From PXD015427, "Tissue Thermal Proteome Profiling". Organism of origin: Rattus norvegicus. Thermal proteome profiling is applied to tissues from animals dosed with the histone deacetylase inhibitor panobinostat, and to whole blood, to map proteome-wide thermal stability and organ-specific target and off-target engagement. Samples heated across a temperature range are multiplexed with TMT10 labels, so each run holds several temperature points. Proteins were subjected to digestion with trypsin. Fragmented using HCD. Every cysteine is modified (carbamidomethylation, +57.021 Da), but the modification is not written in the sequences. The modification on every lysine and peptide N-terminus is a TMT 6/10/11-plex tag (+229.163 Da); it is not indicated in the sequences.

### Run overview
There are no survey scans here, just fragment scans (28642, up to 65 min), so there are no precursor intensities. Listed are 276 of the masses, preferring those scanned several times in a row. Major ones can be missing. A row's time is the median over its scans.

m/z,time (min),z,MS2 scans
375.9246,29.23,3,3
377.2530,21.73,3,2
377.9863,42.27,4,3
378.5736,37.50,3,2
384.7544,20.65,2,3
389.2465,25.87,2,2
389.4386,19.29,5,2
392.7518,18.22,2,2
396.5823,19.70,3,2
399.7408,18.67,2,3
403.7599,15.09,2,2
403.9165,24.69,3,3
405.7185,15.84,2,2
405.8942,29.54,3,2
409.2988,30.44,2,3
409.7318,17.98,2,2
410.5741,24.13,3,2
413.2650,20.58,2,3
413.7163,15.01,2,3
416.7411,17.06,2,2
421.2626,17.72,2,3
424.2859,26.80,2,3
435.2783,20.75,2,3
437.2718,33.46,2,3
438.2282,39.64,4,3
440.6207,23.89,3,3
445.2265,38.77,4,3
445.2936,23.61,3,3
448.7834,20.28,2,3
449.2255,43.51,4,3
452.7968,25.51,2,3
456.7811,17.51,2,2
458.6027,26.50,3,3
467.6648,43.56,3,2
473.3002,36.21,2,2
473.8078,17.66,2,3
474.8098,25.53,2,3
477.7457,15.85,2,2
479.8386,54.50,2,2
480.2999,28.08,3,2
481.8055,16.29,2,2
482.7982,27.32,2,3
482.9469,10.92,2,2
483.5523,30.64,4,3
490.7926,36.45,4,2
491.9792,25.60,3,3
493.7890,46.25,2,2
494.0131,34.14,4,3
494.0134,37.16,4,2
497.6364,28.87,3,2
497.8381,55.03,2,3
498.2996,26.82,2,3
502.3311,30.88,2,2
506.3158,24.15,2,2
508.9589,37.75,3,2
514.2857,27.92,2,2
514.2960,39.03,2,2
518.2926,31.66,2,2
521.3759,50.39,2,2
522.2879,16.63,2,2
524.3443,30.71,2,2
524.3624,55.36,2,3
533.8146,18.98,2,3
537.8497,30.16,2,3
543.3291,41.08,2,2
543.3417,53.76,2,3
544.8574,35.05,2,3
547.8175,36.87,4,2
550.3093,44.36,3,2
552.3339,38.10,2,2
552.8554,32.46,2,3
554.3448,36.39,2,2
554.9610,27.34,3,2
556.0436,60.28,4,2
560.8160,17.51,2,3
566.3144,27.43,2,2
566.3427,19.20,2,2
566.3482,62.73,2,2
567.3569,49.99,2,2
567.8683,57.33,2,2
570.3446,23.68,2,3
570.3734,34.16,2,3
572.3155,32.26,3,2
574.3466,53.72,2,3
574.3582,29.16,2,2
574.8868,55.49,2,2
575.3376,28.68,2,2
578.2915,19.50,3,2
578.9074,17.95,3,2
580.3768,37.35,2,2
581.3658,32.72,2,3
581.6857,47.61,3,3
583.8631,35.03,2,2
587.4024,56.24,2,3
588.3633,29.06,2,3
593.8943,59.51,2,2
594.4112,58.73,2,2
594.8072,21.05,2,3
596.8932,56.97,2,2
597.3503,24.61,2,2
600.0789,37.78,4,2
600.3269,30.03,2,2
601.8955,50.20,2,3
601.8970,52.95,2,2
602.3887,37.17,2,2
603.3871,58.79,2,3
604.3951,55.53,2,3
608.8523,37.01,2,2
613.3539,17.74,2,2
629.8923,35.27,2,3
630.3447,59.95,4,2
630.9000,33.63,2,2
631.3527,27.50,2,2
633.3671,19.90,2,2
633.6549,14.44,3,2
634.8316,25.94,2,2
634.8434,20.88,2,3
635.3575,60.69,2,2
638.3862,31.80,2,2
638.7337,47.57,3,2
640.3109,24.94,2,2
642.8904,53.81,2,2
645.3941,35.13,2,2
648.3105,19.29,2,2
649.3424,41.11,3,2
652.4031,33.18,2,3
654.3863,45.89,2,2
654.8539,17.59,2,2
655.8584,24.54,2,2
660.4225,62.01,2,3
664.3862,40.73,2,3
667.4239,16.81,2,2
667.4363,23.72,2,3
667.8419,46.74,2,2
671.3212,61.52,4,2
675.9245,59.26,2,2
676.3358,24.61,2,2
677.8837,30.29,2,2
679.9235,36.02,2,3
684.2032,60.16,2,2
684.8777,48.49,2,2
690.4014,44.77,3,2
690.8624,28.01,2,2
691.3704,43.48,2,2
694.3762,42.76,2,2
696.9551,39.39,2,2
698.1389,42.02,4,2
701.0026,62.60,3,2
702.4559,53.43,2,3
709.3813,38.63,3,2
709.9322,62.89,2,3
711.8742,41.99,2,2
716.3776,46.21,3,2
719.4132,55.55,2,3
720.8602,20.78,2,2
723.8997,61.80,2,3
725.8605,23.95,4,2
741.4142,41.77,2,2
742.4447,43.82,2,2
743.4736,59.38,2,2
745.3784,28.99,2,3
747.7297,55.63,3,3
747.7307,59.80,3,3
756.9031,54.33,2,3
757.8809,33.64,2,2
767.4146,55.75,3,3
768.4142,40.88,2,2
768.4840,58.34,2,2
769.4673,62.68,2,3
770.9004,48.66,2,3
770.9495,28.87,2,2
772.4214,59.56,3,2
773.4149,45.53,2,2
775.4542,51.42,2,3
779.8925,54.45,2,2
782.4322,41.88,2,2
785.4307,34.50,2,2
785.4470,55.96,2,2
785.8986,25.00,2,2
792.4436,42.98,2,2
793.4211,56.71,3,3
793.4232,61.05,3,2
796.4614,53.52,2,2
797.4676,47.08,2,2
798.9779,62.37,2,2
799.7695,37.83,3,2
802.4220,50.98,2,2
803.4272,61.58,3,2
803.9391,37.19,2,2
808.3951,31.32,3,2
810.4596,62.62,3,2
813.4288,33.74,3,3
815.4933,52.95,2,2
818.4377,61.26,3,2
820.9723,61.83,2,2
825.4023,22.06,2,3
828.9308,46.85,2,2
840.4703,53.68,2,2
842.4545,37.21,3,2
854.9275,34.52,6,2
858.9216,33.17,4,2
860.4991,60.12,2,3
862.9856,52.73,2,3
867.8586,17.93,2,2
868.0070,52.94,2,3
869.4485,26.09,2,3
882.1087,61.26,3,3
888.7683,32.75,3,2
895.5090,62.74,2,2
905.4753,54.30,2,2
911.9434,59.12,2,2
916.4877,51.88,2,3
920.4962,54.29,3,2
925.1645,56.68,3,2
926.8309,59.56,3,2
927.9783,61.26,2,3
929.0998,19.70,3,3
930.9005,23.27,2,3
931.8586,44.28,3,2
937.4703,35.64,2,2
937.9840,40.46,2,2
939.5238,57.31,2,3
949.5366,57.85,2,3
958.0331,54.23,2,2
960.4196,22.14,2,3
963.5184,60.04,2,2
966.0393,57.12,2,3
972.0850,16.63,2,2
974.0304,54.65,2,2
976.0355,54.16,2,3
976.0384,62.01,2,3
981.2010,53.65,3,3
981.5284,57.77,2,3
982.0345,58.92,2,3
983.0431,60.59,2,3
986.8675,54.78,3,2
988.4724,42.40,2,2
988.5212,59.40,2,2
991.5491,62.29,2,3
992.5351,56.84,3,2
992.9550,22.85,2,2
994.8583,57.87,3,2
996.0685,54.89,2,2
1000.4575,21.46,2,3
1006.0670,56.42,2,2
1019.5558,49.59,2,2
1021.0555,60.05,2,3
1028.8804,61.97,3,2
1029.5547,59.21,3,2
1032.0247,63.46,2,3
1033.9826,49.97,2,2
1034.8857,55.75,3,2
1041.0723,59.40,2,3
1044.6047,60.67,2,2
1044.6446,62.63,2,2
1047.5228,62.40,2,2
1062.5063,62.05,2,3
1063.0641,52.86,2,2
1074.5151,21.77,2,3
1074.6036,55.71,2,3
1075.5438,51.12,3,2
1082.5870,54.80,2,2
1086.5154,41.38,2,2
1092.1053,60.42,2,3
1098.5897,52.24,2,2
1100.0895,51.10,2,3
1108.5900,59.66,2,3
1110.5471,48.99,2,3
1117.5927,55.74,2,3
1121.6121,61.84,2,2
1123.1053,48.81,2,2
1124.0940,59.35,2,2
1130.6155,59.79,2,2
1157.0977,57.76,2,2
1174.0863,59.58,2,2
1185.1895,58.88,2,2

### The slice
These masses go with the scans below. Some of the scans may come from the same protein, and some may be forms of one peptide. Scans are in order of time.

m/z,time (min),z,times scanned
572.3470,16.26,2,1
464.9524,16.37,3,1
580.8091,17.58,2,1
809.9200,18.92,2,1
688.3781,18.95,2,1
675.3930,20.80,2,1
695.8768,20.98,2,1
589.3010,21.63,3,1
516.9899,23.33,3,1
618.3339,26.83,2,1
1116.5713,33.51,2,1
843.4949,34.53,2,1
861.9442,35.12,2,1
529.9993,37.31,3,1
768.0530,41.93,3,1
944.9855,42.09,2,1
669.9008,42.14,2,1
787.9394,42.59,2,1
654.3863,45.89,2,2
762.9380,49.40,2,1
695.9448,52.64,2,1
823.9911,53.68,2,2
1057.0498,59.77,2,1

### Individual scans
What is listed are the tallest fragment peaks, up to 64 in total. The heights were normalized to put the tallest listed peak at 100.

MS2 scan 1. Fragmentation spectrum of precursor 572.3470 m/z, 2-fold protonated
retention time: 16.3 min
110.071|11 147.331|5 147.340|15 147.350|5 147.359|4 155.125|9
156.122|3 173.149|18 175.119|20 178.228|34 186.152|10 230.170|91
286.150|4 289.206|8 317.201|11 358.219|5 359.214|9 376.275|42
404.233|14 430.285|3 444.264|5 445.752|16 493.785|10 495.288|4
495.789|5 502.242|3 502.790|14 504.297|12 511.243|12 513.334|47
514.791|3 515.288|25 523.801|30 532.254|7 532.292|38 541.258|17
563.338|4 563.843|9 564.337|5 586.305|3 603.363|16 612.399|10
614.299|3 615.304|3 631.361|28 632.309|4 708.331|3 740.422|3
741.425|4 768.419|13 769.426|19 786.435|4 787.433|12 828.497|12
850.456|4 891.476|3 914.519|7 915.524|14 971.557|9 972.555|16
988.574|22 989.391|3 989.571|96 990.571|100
Peak labels:
y1: 376.275
y2: 513.334
b1: 317.201
b2: 430.285
b5: 631.361
b6: 768.419
a1: 289.206
a5: 603.363
a6: 740.422
prec-H2O++: 563.338
H immonium: 110.071
cleaved tag: 230.170
Candidate sequences:
1. SIGSGHK (prob. 35%)
2. something unlisted (prob. 65%)
From: Golgi associated RAB2 interactor protein-like Rab2B-binding domain-containing protein (Garin4, A6JGZ0), if the peptide is right

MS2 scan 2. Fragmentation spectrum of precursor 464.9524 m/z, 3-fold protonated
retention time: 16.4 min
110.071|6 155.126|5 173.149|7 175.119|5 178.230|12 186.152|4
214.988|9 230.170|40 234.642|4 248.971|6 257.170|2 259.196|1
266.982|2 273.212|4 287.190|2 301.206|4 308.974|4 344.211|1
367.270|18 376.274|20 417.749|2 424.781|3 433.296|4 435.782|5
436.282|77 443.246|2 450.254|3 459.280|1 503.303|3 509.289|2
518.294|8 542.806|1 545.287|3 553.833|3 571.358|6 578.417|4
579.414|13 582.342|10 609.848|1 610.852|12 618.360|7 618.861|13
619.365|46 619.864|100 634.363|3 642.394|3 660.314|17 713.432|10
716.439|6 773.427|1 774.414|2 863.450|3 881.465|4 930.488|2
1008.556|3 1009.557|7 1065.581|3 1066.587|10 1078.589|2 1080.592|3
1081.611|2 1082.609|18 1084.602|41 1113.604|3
Peak labels:
y1: 376.274
y2++: 367.270
y3++: 424.781
y6++: 553.833
b1: 287.190
b2: 344.211
b4: 545.287
b5: 660.314
b6++: 509.289
a1: 259.196
prec-NH3+++: 459.280
cleaved tag: 230.170
Candidate sequences:
1. GGSNDKK (prob. 90%)
From: Golgi associated RAB2 interactor protein-like Rab2B-binding domain-containing protein (Garin4, A6JGZ0)

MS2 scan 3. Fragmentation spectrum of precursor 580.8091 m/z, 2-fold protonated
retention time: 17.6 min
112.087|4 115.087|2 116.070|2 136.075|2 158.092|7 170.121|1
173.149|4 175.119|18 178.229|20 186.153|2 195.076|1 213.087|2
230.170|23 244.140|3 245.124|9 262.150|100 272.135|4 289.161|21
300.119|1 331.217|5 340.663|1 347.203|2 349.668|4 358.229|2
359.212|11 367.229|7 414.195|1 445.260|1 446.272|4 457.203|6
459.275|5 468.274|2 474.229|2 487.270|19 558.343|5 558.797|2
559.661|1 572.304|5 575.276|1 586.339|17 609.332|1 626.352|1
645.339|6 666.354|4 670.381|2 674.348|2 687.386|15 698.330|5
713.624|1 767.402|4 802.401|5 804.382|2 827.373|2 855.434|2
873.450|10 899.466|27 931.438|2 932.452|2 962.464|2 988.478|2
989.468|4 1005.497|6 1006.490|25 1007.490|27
Peak labels:
y1: 175.119
y2: 262.150
y4: 474.229
y5: 575.276
y6: 674.348
y7: 802.401
b1: 359.212
b2: 487.270
b3: 586.339
b4: 687.386
b6: 899.466
y1-NH3: 158.092
y2-H2O: 244.140
y2-NH3: 245.124
y4-NH3: 457.203
a1: 331.217
a2: 459.275
a3: 558.343
PD internal: 213.087
PDS internal: 300.119
R-NH3 immonium: 112.087
cleaved tag: 230.170
Candidate sequences:
1. EQVTPDSR (prob. 99%)
From: Glutamine rich 2 (Qrich2, A0ABK0M777)

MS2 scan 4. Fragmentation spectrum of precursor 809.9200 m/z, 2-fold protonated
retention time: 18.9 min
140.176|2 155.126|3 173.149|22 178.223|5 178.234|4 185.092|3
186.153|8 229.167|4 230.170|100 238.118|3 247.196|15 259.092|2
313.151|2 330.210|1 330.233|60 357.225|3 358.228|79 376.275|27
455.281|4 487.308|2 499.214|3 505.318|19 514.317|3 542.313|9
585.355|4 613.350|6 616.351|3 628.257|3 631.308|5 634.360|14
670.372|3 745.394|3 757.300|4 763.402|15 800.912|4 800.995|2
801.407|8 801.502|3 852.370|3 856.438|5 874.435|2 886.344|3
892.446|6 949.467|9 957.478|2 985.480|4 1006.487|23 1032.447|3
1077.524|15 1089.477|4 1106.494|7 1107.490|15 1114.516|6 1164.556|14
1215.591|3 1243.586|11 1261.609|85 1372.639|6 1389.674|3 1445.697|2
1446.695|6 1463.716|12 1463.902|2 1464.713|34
Peak labels:
y1: 376.275
y2: 505.318
y3: 634.360
y4: 763.402
y5: 892.446
y6: 949.467
y7: 1006.487
y8: 1077.524
y9: 1164.556
y10: 1261.609
y10++: 631.308
b1: 358.228
b2: 455.281
b3: 542.313
b4: 613.350
b5: 670.372
b7: 856.438
b8: 985.480
b9: 1114.516
y2-H2O: 487.308
y3-H2O: 616.351
y4-H2O: 745.394
y5-H2O: 874.435
a1: 330.233
a3: 514.317
a4: 585.355
a8: 957.478
prec-H2O++: 800.912
prec-NH3++: 801.407
PS internal: 185.092
EE internal: 259.092
PSAG internal: 313.151
PSAGGE internal: 499.214
cleaved tag: 230.170
Candidate sequences:
1. QPSAGGEEEEK (prob. 99%)
From: Cell cycle and apoptosis regulator 2 (Ccar2, F1LM55)

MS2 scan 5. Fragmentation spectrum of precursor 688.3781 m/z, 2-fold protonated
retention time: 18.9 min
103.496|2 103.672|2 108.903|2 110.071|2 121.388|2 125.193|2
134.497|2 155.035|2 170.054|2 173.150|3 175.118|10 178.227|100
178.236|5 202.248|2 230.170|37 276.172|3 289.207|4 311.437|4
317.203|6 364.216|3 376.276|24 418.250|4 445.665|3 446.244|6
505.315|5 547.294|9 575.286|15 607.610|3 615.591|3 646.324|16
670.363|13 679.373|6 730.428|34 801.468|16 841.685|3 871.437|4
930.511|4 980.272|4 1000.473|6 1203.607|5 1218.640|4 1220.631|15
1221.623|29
Peak labels:
y1: 376.276
y2: 505.315
y4: 730.428
y5: 801.468
y6: 930.511
b1: 317.203
b2: 446.244
b3: 575.286
b4: 646.324
b6: 871.437
b7: 1000.473
a1: 289.207
a2: 418.250
a3: 547.294
prec-H2O++: 679.373
cleaved tag: 230.170
Candidate sequences:
1. SEEAPQEK (prob. 99%)
From: Regulating synaptic membrane exocytosis protein 2 (Rims2, Q9JIS1)

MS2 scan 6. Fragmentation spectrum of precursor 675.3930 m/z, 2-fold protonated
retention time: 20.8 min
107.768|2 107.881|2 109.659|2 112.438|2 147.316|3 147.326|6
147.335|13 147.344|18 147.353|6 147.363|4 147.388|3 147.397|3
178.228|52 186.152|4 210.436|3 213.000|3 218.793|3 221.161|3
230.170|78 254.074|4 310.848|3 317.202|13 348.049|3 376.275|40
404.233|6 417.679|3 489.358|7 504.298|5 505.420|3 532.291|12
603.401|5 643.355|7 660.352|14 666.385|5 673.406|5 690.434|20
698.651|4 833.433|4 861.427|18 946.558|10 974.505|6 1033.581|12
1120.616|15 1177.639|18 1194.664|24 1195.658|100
Peak labels:
y1: 376.275
y2: 489.358
y3: 603.401
y4: 690.434
y7: 946.558
y8: 1033.581
b1: 317.202
b2: 404.233
b4: 532.291
b5: 660.352
b7: 861.427
b8: 974.505
y4-NH3: 673.406
a4: 504.298
a7: 833.433
prec-H2O++: 666.385
cleaved tag: 230.170
Candidate sequences:
1. SSGAQSNLK (prob. 99%)
From: Senataxin (Setx, A0A8I5ZYQ6)

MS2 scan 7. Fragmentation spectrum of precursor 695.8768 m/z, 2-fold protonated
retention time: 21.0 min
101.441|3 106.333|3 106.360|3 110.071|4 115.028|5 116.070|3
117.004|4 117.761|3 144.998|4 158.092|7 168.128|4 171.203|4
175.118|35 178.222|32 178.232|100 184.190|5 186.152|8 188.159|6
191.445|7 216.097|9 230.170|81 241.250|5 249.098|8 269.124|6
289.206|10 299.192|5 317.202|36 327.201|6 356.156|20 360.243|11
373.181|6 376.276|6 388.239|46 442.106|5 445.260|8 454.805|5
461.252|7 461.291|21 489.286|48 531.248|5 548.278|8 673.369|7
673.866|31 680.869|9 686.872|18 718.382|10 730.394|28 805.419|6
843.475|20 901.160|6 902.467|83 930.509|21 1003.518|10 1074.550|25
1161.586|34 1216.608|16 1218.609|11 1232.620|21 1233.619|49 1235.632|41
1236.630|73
Peak labels:
y1: 175.118
y5: 548.278
y7: 718.382
y8: 805.419
y9: 902.467
y10: 1003.518
y11: 1074.550
b1: 317.202
b2: 388.239
b3: 489.286
b5: 673.369
b6: 730.394
b7: 843.475
b8: 930.509
y1-NH3: 158.092
y3-NH3: 373.181
y5-NH3: 531.248
a1: 289.206
a2: 360.243
a3: 461.291
prec-H2O++: 686.872
SQ internal: 216.097
cleaved tag: 230.170
Candidate sequences:
1. SATPSGLSASQR (prob. 99%)
From: Guided entry of tail-anchored proteins factor CAMLG (Camlg, Q6DGG9)

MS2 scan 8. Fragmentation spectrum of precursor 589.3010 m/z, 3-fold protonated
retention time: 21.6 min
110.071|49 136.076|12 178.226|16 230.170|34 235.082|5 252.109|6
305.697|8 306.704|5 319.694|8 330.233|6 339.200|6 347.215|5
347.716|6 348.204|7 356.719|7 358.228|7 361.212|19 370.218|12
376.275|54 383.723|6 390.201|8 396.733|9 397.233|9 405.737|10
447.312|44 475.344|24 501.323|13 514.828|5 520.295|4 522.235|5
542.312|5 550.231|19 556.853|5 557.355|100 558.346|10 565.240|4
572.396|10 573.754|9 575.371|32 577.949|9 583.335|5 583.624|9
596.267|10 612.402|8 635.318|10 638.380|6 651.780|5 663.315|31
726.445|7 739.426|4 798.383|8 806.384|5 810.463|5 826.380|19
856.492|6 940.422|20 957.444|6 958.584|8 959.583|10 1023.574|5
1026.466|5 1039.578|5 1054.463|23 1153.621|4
Peak labels:
y1: 376.275
y2: 447.312
y3: 575.371
y4++: 356.719
b1: 390.201
b2: 550.231
b3: 663.315
b4: 826.380
b5: 940.422
b6: 1054.463
b7++: 596.267
y3-NH3: 558.346
y4-NH3++: 348.204
b8-NH3++: 651.780
a2: 522.235
a3: 635.318
a4: 798.383
a6: 1026.466
prec-NH3+++: 583.624
NH internal: 252.109
H immonium: 110.071
Y immonium: 136.076
cleaved tag: 230.170
Candidate sequences:
1. CCLYNNHQAK (prob. 99%)
From: N-alpha-acetyltransferase 35, NatC auxiliary subunit (Naa35, Q6DKG0)
Probable second peptide in the scan: LASHTAVENHVK (3+), giving y2 475.344, b3 501.323, y3 612.402, b4 638.380, y4 726.445, b5 739.426, b6 810.463

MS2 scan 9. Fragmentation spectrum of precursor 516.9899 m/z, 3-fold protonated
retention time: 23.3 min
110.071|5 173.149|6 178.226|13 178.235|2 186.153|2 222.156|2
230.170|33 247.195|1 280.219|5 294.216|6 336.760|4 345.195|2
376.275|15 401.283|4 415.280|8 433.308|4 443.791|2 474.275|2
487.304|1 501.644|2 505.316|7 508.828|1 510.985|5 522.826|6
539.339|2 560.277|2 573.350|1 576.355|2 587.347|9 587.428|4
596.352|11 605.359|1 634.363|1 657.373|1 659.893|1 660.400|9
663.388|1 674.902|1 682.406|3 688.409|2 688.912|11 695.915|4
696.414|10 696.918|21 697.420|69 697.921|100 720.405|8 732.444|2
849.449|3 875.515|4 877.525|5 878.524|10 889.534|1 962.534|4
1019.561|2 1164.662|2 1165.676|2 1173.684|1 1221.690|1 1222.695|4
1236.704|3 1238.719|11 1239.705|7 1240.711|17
Peak labels:
y1: 376.275
y2: 505.316
y3: 576.355
y4: 663.388
y5: 720.405
y6: 849.449
y7: 962.534
b1: 587.428
b1++: 294.216
b3++: 415.280
b4++: 443.791
b5++: 487.304
b6++: 522.826
b7: 1173.684
b7++: 587.347
prec-H2O+++: 510.985
cleaved tag: 230.170
Candidate sequences:
1. KLEGSAEK (prob. 99%)
From: H1.10 linker histone (H1f10, D3ZIX4)

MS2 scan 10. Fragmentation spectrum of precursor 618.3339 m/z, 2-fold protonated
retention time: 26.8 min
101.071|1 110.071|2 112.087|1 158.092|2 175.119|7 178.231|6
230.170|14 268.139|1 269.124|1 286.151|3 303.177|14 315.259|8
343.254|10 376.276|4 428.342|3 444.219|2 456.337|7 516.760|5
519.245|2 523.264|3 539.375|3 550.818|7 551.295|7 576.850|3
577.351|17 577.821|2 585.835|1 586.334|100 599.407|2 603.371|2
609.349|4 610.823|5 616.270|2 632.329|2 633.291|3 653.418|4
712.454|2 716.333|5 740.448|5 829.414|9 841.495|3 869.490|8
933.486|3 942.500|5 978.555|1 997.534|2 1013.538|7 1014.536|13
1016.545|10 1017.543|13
Peak labels:
y1: 175.119
y2: 303.177
y4: 519.245
y5: 633.291
b1: 343.254
b2: 456.337
b3: 603.371
b6: 933.486
y1-NH3: 158.092
y2-NH3: 286.151
y5-NH3: 616.270
y6-CH4SO: 716.333
y7-CH4SO: 829.414
b3-CH4SO: 539.375
b4-CH4SO: 653.418
b5-CH4SO: 740.448
b6-CH4SO: 869.490
a1: 315.259
a2: 428.342
prec-CH4SO++: 586.334
Q immonium: 101.071
R-NH3 immonium: 112.087
cleaved tag: 230.170
Candidate sequences:
1. LLM[Oxidation]NSEQR (prob. 99%)
From: Guided entry of tail-anchored proteins factor CAMLG (Camlg, Q6DGG9)

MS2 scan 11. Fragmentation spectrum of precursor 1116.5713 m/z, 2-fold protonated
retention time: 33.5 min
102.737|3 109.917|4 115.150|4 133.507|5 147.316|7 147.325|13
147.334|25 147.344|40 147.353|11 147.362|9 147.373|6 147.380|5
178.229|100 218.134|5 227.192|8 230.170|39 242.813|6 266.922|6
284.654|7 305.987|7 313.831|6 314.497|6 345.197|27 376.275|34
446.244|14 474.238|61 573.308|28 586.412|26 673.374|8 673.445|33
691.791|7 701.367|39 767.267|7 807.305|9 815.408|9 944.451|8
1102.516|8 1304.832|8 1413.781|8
Peak labels:
y1: 376.275
y3: 586.412
y4: 673.445
b1: 345.197
b2: 474.238
b3: 573.308
b4: 701.367
b5: 815.408
b6: 944.451
b8: 1102.516
a2: 446.244
a4: 673.374
cleaved tag: 230.170
Candidate sequences:
1. DEVQNEGTAAEADSPLK (prob. 99%)
From: Cell cycle and apoptosis regulator 2 (Ccar2, F1LM55)

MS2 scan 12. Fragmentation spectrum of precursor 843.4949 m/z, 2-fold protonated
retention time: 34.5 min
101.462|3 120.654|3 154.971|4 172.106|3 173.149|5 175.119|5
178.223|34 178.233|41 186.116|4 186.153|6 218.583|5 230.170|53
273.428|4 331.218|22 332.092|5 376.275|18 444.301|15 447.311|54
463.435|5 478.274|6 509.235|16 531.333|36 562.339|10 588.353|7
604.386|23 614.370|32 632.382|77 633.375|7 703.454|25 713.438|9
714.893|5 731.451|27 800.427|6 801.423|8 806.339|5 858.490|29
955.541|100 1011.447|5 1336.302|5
Peak labels:
y1: 376.275
y2: 447.311
y3: 562.339
y4: 633.375
y6: 858.490
y7: 955.541
y7++: 478.274
b1: 331.218
b2: 444.301
b3: 531.333
b4: 632.382
b5: 731.451
b4-H2O: 614.370
b5-H2O: 713.438
a4: 604.386
a5: 703.454
PPQAD internal: 509.235
cleaved tag: 230.170
Candidate sequences:
1. TLSTVPPQADAK (prob. 99%)
From: Acyl-CoA dehydrogenase family member 11 (Acad11, B3DMA2)

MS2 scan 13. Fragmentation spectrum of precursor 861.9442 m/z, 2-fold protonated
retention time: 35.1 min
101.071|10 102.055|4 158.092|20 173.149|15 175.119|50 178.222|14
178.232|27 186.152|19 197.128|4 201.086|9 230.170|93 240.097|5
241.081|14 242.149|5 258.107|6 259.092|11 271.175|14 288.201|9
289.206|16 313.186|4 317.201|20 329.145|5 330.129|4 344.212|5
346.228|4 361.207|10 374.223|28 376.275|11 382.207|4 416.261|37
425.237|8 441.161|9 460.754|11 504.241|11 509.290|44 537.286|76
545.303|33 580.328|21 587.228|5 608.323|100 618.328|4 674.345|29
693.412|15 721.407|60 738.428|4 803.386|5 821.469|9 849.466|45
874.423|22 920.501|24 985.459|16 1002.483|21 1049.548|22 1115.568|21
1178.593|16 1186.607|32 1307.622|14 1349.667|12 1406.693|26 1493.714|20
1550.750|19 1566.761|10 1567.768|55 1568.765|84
Peak labels:
y1: 175.119
y2: 288.201
y3: 416.261
y4: 545.303
y5: 674.345
y6: 803.386
y7: 874.423
y8: 1002.483
y9: 1115.568
y10: 1186.607
y11: 1349.667
y12: 1406.693
b1: 317.201
b2: 374.223
b3: 537.286
b4: 608.323
b5: 721.407
b6: 849.466
b7: 920.501
b8: 1049.548
b9: 1178.593
b10: 1307.622
y1-NH3: 158.092
y2-NH3: 271.175
y8-NH3: 985.459
a1: 289.206
a2: 346.228
a3: 509.290
a4: 580.328
a5: 693.412
a6: 821.469
AE internal: 201.086
EQ-H2O internal: 240.097
EE-H2O internal: 241.081
IQ internal: 242.149
EQ internal: 258.107
EE internal: 259.092
AIQ internal: 313.186
QAE internal: 329.145
AEE internal: 330.129
Q immonium: 101.071
E immonium: 102.055
cleaved tag: 230.170
Candidate sequences:
1. SGYAIQAEEEQLR (prob. 99%)
From: Nuclear pore complex protein Nup54 (Nup54, P70582)

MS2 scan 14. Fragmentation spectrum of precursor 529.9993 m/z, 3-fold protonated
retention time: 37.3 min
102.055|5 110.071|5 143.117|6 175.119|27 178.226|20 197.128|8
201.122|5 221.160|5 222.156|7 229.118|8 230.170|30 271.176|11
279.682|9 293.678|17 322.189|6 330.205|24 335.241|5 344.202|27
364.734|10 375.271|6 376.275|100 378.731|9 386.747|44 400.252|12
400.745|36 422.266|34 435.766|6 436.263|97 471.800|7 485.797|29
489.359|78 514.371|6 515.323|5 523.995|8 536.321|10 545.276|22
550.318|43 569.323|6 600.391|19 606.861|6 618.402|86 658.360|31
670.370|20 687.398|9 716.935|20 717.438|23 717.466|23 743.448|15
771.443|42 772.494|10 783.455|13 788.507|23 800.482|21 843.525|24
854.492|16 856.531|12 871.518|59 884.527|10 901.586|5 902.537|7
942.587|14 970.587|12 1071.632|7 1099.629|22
Peak labels:
y1: 376.275
y2: 489.359
y3: 618.402
y4: 717.466
y5: 788.507
y6: 901.586
b3++: 293.678
b4: 687.398
b4++: 344.202
b5: 800.482
b5++: 400.745
b6: 871.518
b6++: 436.263
b7: 970.587
b7++: 485.797
b8: 1099.629
b8++: 550.318
b9++: 606.861
y3-H2O: 600.391
b3-NH3: 569.323
b4-NH3: 670.370
b5-NH3: 783.455
b6-NH3: 854.492
a6: 843.525
a7: 942.587
a8: 1071.632
prec-H2O+++: 523.995
VE-CO internal: 201.122
VE internal: 229.118
E immonium: 102.055
cleaved tag: 230.170
Candidate sequences:
1. RAETLAVEIK (prob. 99%)
From: Intraflagellar transport 74 homolog (Chlamydomonas) (Ift74, F7FIM8)

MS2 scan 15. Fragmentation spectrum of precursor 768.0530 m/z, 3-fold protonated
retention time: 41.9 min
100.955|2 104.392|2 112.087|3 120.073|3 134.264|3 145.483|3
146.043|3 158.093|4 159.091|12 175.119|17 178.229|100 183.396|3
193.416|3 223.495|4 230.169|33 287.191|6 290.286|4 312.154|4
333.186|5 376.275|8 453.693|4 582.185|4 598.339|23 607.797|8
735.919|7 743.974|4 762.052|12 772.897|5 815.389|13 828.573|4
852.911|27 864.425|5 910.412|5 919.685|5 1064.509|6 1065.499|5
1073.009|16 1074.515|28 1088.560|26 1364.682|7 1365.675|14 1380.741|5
Peak labels:
y1: 175.119
y3: 333.186
y10: 1088.560
y14++: 772.897
y15++: 852.911
y16++: 910.412
b1: 287.191
b4: 598.339
b6: 815.389
b9++: 607.797
b14++: 864.425
b18++: 1064.509
y1-NH3: 158.093
prec-H2O+++: 762.052
PVD internal: 312.154
R-NH3 immonium: 112.087
W immonium: 159.091
cleaved tag: 230.169
Candidate sequences:
1. GPVDCGWGRPISESLESAR (prob. 99%)
From: Similar to RIKEN cDNA 4930540L03 (Predicted) (Spaca1, A6IIM0)

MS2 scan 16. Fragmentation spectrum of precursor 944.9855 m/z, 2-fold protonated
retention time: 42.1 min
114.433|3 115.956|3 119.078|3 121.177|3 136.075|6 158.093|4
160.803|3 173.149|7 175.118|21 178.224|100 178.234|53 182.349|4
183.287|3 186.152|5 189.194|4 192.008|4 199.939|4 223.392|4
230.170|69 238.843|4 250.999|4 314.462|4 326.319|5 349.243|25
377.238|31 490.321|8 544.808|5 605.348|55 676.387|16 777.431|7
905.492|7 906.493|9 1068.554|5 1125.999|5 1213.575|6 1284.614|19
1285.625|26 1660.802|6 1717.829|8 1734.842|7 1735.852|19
Peak labels:
y1: 175.118
y12: 1213.575
y13: 1284.614
b1: 377.238
b2: 490.321
b3: 605.348
b4: 676.387
b5: 777.431
b6: 905.492
b7: 1068.554
y1-NH3: 158.093
a1: 349.243
Y immonium: 136.075
cleaved tag: 230.170
y13 isotope: 1285.625
Candidate sequences:
1. FLDATQYSAAGSSSVR (prob. 99%)
From: Exocyst complex component 4 (Exoc4, Q62824)

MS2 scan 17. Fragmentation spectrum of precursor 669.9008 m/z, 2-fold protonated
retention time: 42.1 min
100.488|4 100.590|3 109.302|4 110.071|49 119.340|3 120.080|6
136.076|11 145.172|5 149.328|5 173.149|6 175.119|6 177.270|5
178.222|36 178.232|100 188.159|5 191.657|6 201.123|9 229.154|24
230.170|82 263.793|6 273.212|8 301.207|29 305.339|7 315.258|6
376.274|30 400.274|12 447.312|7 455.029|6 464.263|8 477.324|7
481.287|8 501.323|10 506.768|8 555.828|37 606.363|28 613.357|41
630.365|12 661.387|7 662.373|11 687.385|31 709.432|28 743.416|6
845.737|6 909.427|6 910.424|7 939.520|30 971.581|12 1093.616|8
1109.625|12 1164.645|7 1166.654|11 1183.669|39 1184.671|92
Peak labels:
y2: 229.154
y7: 709.432
y9: 939.520
b1: 301.207
b2: 400.274
b3: 501.323
b4: 630.365
b5: 687.385
b9++: 555.828
b9-NH3: 1093.616
a1: 273.212
prec-NH3++: 661.387
cleaved tag: 230.170
Candidate sequences:
1. AVTEGPLGRPL (prob. 99%)
From: Carbohydrate-responsive element-binding protein (Mlxipl, Q8VIP2)

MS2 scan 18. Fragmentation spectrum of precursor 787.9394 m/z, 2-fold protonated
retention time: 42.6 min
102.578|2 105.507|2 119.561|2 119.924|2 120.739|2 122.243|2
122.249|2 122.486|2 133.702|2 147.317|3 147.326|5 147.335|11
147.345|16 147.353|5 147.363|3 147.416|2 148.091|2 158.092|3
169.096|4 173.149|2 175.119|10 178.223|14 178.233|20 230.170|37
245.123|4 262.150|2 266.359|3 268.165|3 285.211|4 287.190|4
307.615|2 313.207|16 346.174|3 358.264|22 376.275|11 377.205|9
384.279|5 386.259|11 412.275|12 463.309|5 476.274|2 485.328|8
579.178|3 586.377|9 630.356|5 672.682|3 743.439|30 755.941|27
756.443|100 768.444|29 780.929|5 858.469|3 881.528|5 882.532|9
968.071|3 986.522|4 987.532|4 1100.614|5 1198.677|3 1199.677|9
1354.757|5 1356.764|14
Peak labels:
y1: 175.119
y2: 262.150
y6: 630.356
y7: 743.439
y8: 858.469
y9: 986.522
y11: 1198.677
b1: 377.205
b2: 476.274
y1-NH3: 158.092
y2-NH3: 245.123
y3-NH3: 346.174
b2-CH4SO: 412.275
b5-CH4SO: 768.444
b6-CH4SO: 881.528
prec-CH4SO++: 755.941
cleaved tag: 230.170
y9 isotope: 987.532
Candidate sequences:
1. M[Oxidation]VIQDIPAVTSR (prob. 90%)
From: Doublesex and mab-3 related transcription factor 1 (Dmrt1, F7FNR4)

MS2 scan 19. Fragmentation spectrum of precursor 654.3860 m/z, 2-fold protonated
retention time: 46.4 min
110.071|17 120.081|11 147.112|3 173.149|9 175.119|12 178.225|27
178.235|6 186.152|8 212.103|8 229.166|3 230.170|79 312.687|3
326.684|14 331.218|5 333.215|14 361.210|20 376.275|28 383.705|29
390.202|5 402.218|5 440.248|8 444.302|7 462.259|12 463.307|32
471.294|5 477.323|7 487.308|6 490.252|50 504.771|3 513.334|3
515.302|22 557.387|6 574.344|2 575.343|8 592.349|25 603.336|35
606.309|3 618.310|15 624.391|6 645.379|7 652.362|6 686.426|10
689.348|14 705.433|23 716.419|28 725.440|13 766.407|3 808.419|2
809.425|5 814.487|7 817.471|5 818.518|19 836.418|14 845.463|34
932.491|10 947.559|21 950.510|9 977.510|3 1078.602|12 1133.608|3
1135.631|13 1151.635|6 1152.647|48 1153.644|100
Peak labels:
y1: 376.275
y2: 463.307
y3: 592.349
y4: 705.433
y5: 818.518
y6: 947.559
b1: 361.210
b2: 490.252
b3: 603.336
b4: 716.419
b5: 845.463
b6: 932.491
y3-H2O: 574.344
a1: 333.215
a2: 462.259
a3: 575.343
a5: 817.471
prec-H2O++: 645.379
cleaved tag: 230.170
Candidate sequences:
1. MELLESK (prob. 98%)
From: Intraflagellar transport 74 homolog (Chlamydomonas) (Ift74, F7FIM8)
Probable second peptide in the scan: DGIHNLENITFTK (3+), giving b2 402.218, y2 477.323, b3 515.302, y3 624.391, b4 652.362, y4 725.440, b5 766.407

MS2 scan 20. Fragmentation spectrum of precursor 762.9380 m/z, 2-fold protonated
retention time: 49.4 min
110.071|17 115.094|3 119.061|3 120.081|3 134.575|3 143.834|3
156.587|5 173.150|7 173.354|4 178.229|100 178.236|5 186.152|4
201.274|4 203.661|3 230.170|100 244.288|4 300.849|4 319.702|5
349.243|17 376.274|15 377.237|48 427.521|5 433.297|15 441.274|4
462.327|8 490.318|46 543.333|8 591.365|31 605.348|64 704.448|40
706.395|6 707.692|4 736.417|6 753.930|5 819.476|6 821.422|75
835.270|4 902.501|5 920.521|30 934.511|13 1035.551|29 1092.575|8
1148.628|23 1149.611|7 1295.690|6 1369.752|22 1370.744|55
Peak labels:
y1: 376.274
y2: 433.297
y4: 591.365
y5: 704.448
y6: 819.476
y7: 920.521
y9: 1148.628
b1: 377.237
b2: 490.318
b3: 605.348
b4: 706.395
b5: 821.422
b6: 934.511
b7: 1035.551
b8: 1092.575
a1: 349.243
a2: 462.327
prec-H2O++: 753.930
F immonium: 120.081
cleaved tag: 230.170
Candidate sequences:
1. FLDTDITGGK (prob. 99%)
From: Glutamine rich 2 (Qrich2, A0ABK0M777)

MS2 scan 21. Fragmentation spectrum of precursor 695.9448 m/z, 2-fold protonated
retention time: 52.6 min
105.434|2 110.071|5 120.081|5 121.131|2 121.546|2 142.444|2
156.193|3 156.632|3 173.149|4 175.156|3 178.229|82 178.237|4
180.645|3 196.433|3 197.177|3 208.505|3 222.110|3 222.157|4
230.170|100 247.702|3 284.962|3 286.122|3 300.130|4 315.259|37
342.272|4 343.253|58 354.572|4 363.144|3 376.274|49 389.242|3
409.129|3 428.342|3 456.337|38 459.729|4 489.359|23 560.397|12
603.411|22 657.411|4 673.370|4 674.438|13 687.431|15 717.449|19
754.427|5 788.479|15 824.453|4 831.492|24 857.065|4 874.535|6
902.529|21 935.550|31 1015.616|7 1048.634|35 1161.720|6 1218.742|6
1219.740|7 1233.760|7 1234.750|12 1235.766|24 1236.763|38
Peak labels:
y1: 376.274
y2: 489.359
y3: 560.397
y4: 674.438
y5: 788.479
y6: 935.550
y7: 1048.634
b1: 343.253
b2: 456.337
b3: 603.411
b4: 717.449
b5: 831.492
b6: 902.529
b7: 1015.616
y4-NH3: 657.411
a1: 315.259
a2: 428.342
a6: 874.535
prec-NH3++: 687.431
NNA internal: 300.130
F immonium: 120.081
cleaved tag: 230.170
Candidate sequences:
1. ILFNNAIK (prob. 99%)
From: Asparagine synthetase [glutamine-hydrolyzing] (Asns, P49088)

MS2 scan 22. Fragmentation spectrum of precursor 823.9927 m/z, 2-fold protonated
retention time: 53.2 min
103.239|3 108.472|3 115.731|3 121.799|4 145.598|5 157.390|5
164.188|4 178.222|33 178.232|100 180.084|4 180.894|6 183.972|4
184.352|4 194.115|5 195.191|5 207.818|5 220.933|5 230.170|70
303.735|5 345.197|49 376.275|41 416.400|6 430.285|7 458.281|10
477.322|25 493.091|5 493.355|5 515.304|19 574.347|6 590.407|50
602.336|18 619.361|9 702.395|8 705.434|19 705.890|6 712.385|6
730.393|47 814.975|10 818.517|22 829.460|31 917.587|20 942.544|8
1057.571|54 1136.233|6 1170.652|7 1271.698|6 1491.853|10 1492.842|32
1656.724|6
Peak labels:
y1: 376.275
y2: 477.322
y3: 590.407
y4: 705.434
y5: 818.517
y6: 917.587
b1: 345.197
b2: 458.281
b3: 515.304
b4: 602.336
b5: 730.393
b6: 829.460
b7: 942.544
b8: 1057.571
b9: 1170.652
b10: 1271.698
b5-H2O: 712.385
a2: 430.285
a5: 702.395
cleaved tag: 230.170
Candidate sequences:
1. DLGSQVLDLTK (prob. 99%)
From: Glutamine rich 2 (Qrich2, A0ABK0M777)

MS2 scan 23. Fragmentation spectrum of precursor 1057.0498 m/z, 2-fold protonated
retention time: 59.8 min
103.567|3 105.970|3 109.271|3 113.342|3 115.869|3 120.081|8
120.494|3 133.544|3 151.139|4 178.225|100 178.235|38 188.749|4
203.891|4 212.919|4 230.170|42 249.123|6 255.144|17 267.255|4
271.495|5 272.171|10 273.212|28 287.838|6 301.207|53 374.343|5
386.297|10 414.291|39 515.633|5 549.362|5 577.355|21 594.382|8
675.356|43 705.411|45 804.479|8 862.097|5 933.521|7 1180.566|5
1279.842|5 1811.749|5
Peak labels:
y2: 272.171
y5: 675.356
y10: 1180.566
b1: 301.207
b2: 414.291
b3: 577.355
b4: 705.411
b5: 804.479
b6: 933.521
y2-NH3: 255.144
a1: 273.212
a2: 386.297
a3: 549.362
FT internal: 249.123
F immonium: 120.081
cleaved tag: 230.170
Candidate sequences:
1. ALYQVEAFTADFQQPR (prob. 99%)
From: Serpin family A member 3M (Serpina3m, F1LR92)

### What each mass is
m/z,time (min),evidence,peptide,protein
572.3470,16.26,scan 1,SIGSGHK (only a guess),"Garin4, if the peptide is right"
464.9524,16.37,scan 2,GGSNDKK,Garin4
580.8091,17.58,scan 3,EQVTPDSR,Qrich2
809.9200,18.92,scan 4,QPSAGGEEEEK,Ccar2
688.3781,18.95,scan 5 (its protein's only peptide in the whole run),SEEAPQEK,Rims2 (rests on one peptide)
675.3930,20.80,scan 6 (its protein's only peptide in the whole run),SSGAQSNLK,Setx (rests on one peptide)
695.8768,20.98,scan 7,SATPSGLSASQR,Camlg
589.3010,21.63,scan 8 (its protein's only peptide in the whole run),CCLYNNHQAK,Naa35 (rests on one peptide)
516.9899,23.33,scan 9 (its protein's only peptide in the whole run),KLEGSAEK,H1f10 (rests on one peptide)
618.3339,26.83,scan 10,LLM[Oxidation]NSEQR,Camlg
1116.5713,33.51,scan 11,DEVQNEGTAAEADSPLK,Ccar2
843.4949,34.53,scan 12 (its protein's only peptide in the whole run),TLSTVPPQADAK,Acad11 (rests on one peptide)
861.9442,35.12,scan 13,SGYAIQAEEEQLR,Nup54
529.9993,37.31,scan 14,RAETLAVEIK,Ift74
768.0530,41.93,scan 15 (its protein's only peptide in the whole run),GPVDCGWGRPISESLESAR,Spaca1 (rests on one peptide)
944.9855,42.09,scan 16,FLDATQYSAAGSSSVR,Exoc4
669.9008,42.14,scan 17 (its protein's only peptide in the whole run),AVTEGPLGRPL,Mlxipl (rests on one peptide)
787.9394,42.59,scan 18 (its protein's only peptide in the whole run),M[Oxidation]VIQDIPAVTSR,Dmrt1 (rests on one peptide)
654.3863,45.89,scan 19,MELLESK,Ift74
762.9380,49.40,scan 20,FLDTDITGGK,Qrich2
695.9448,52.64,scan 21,ILFNNAIK,Asns
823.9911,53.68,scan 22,DLGSQVLDLTK,Qrich2
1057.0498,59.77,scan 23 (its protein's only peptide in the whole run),ALYQVEAFTADFQQPR,Serpina3m (rests on one peptide)

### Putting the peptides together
- Scans 3, 20 and 22: 3 peptides of Glutamine rich 2 (Qrich2, A0ABK0M777). These scans cover residues 99-109, 2259-2266 and 2380-2389 of its 3011 residues.
- Scans 4 and 11: 2 peptides of Cell cycle and apoptosis regulator 2 (Ccar2, F1LM55). These scans cover residues 599-615 and 623-633 of its 922 residues.
- Scans 7 and 10: 2 peptides of Guided entry of tail-anchored proteins factor CAMLG (Camlg, Q6DGG9). These scans cover residues 14-25 and 34-41 of its 295 residues.
- Scans 14 and 19: 2 peptides of Intraflagellar transport 74 homolog (Chlamydomonas) (Ift74, F7FIM8). These scans cover residues 135-144 and 456-462 of its 600 residues.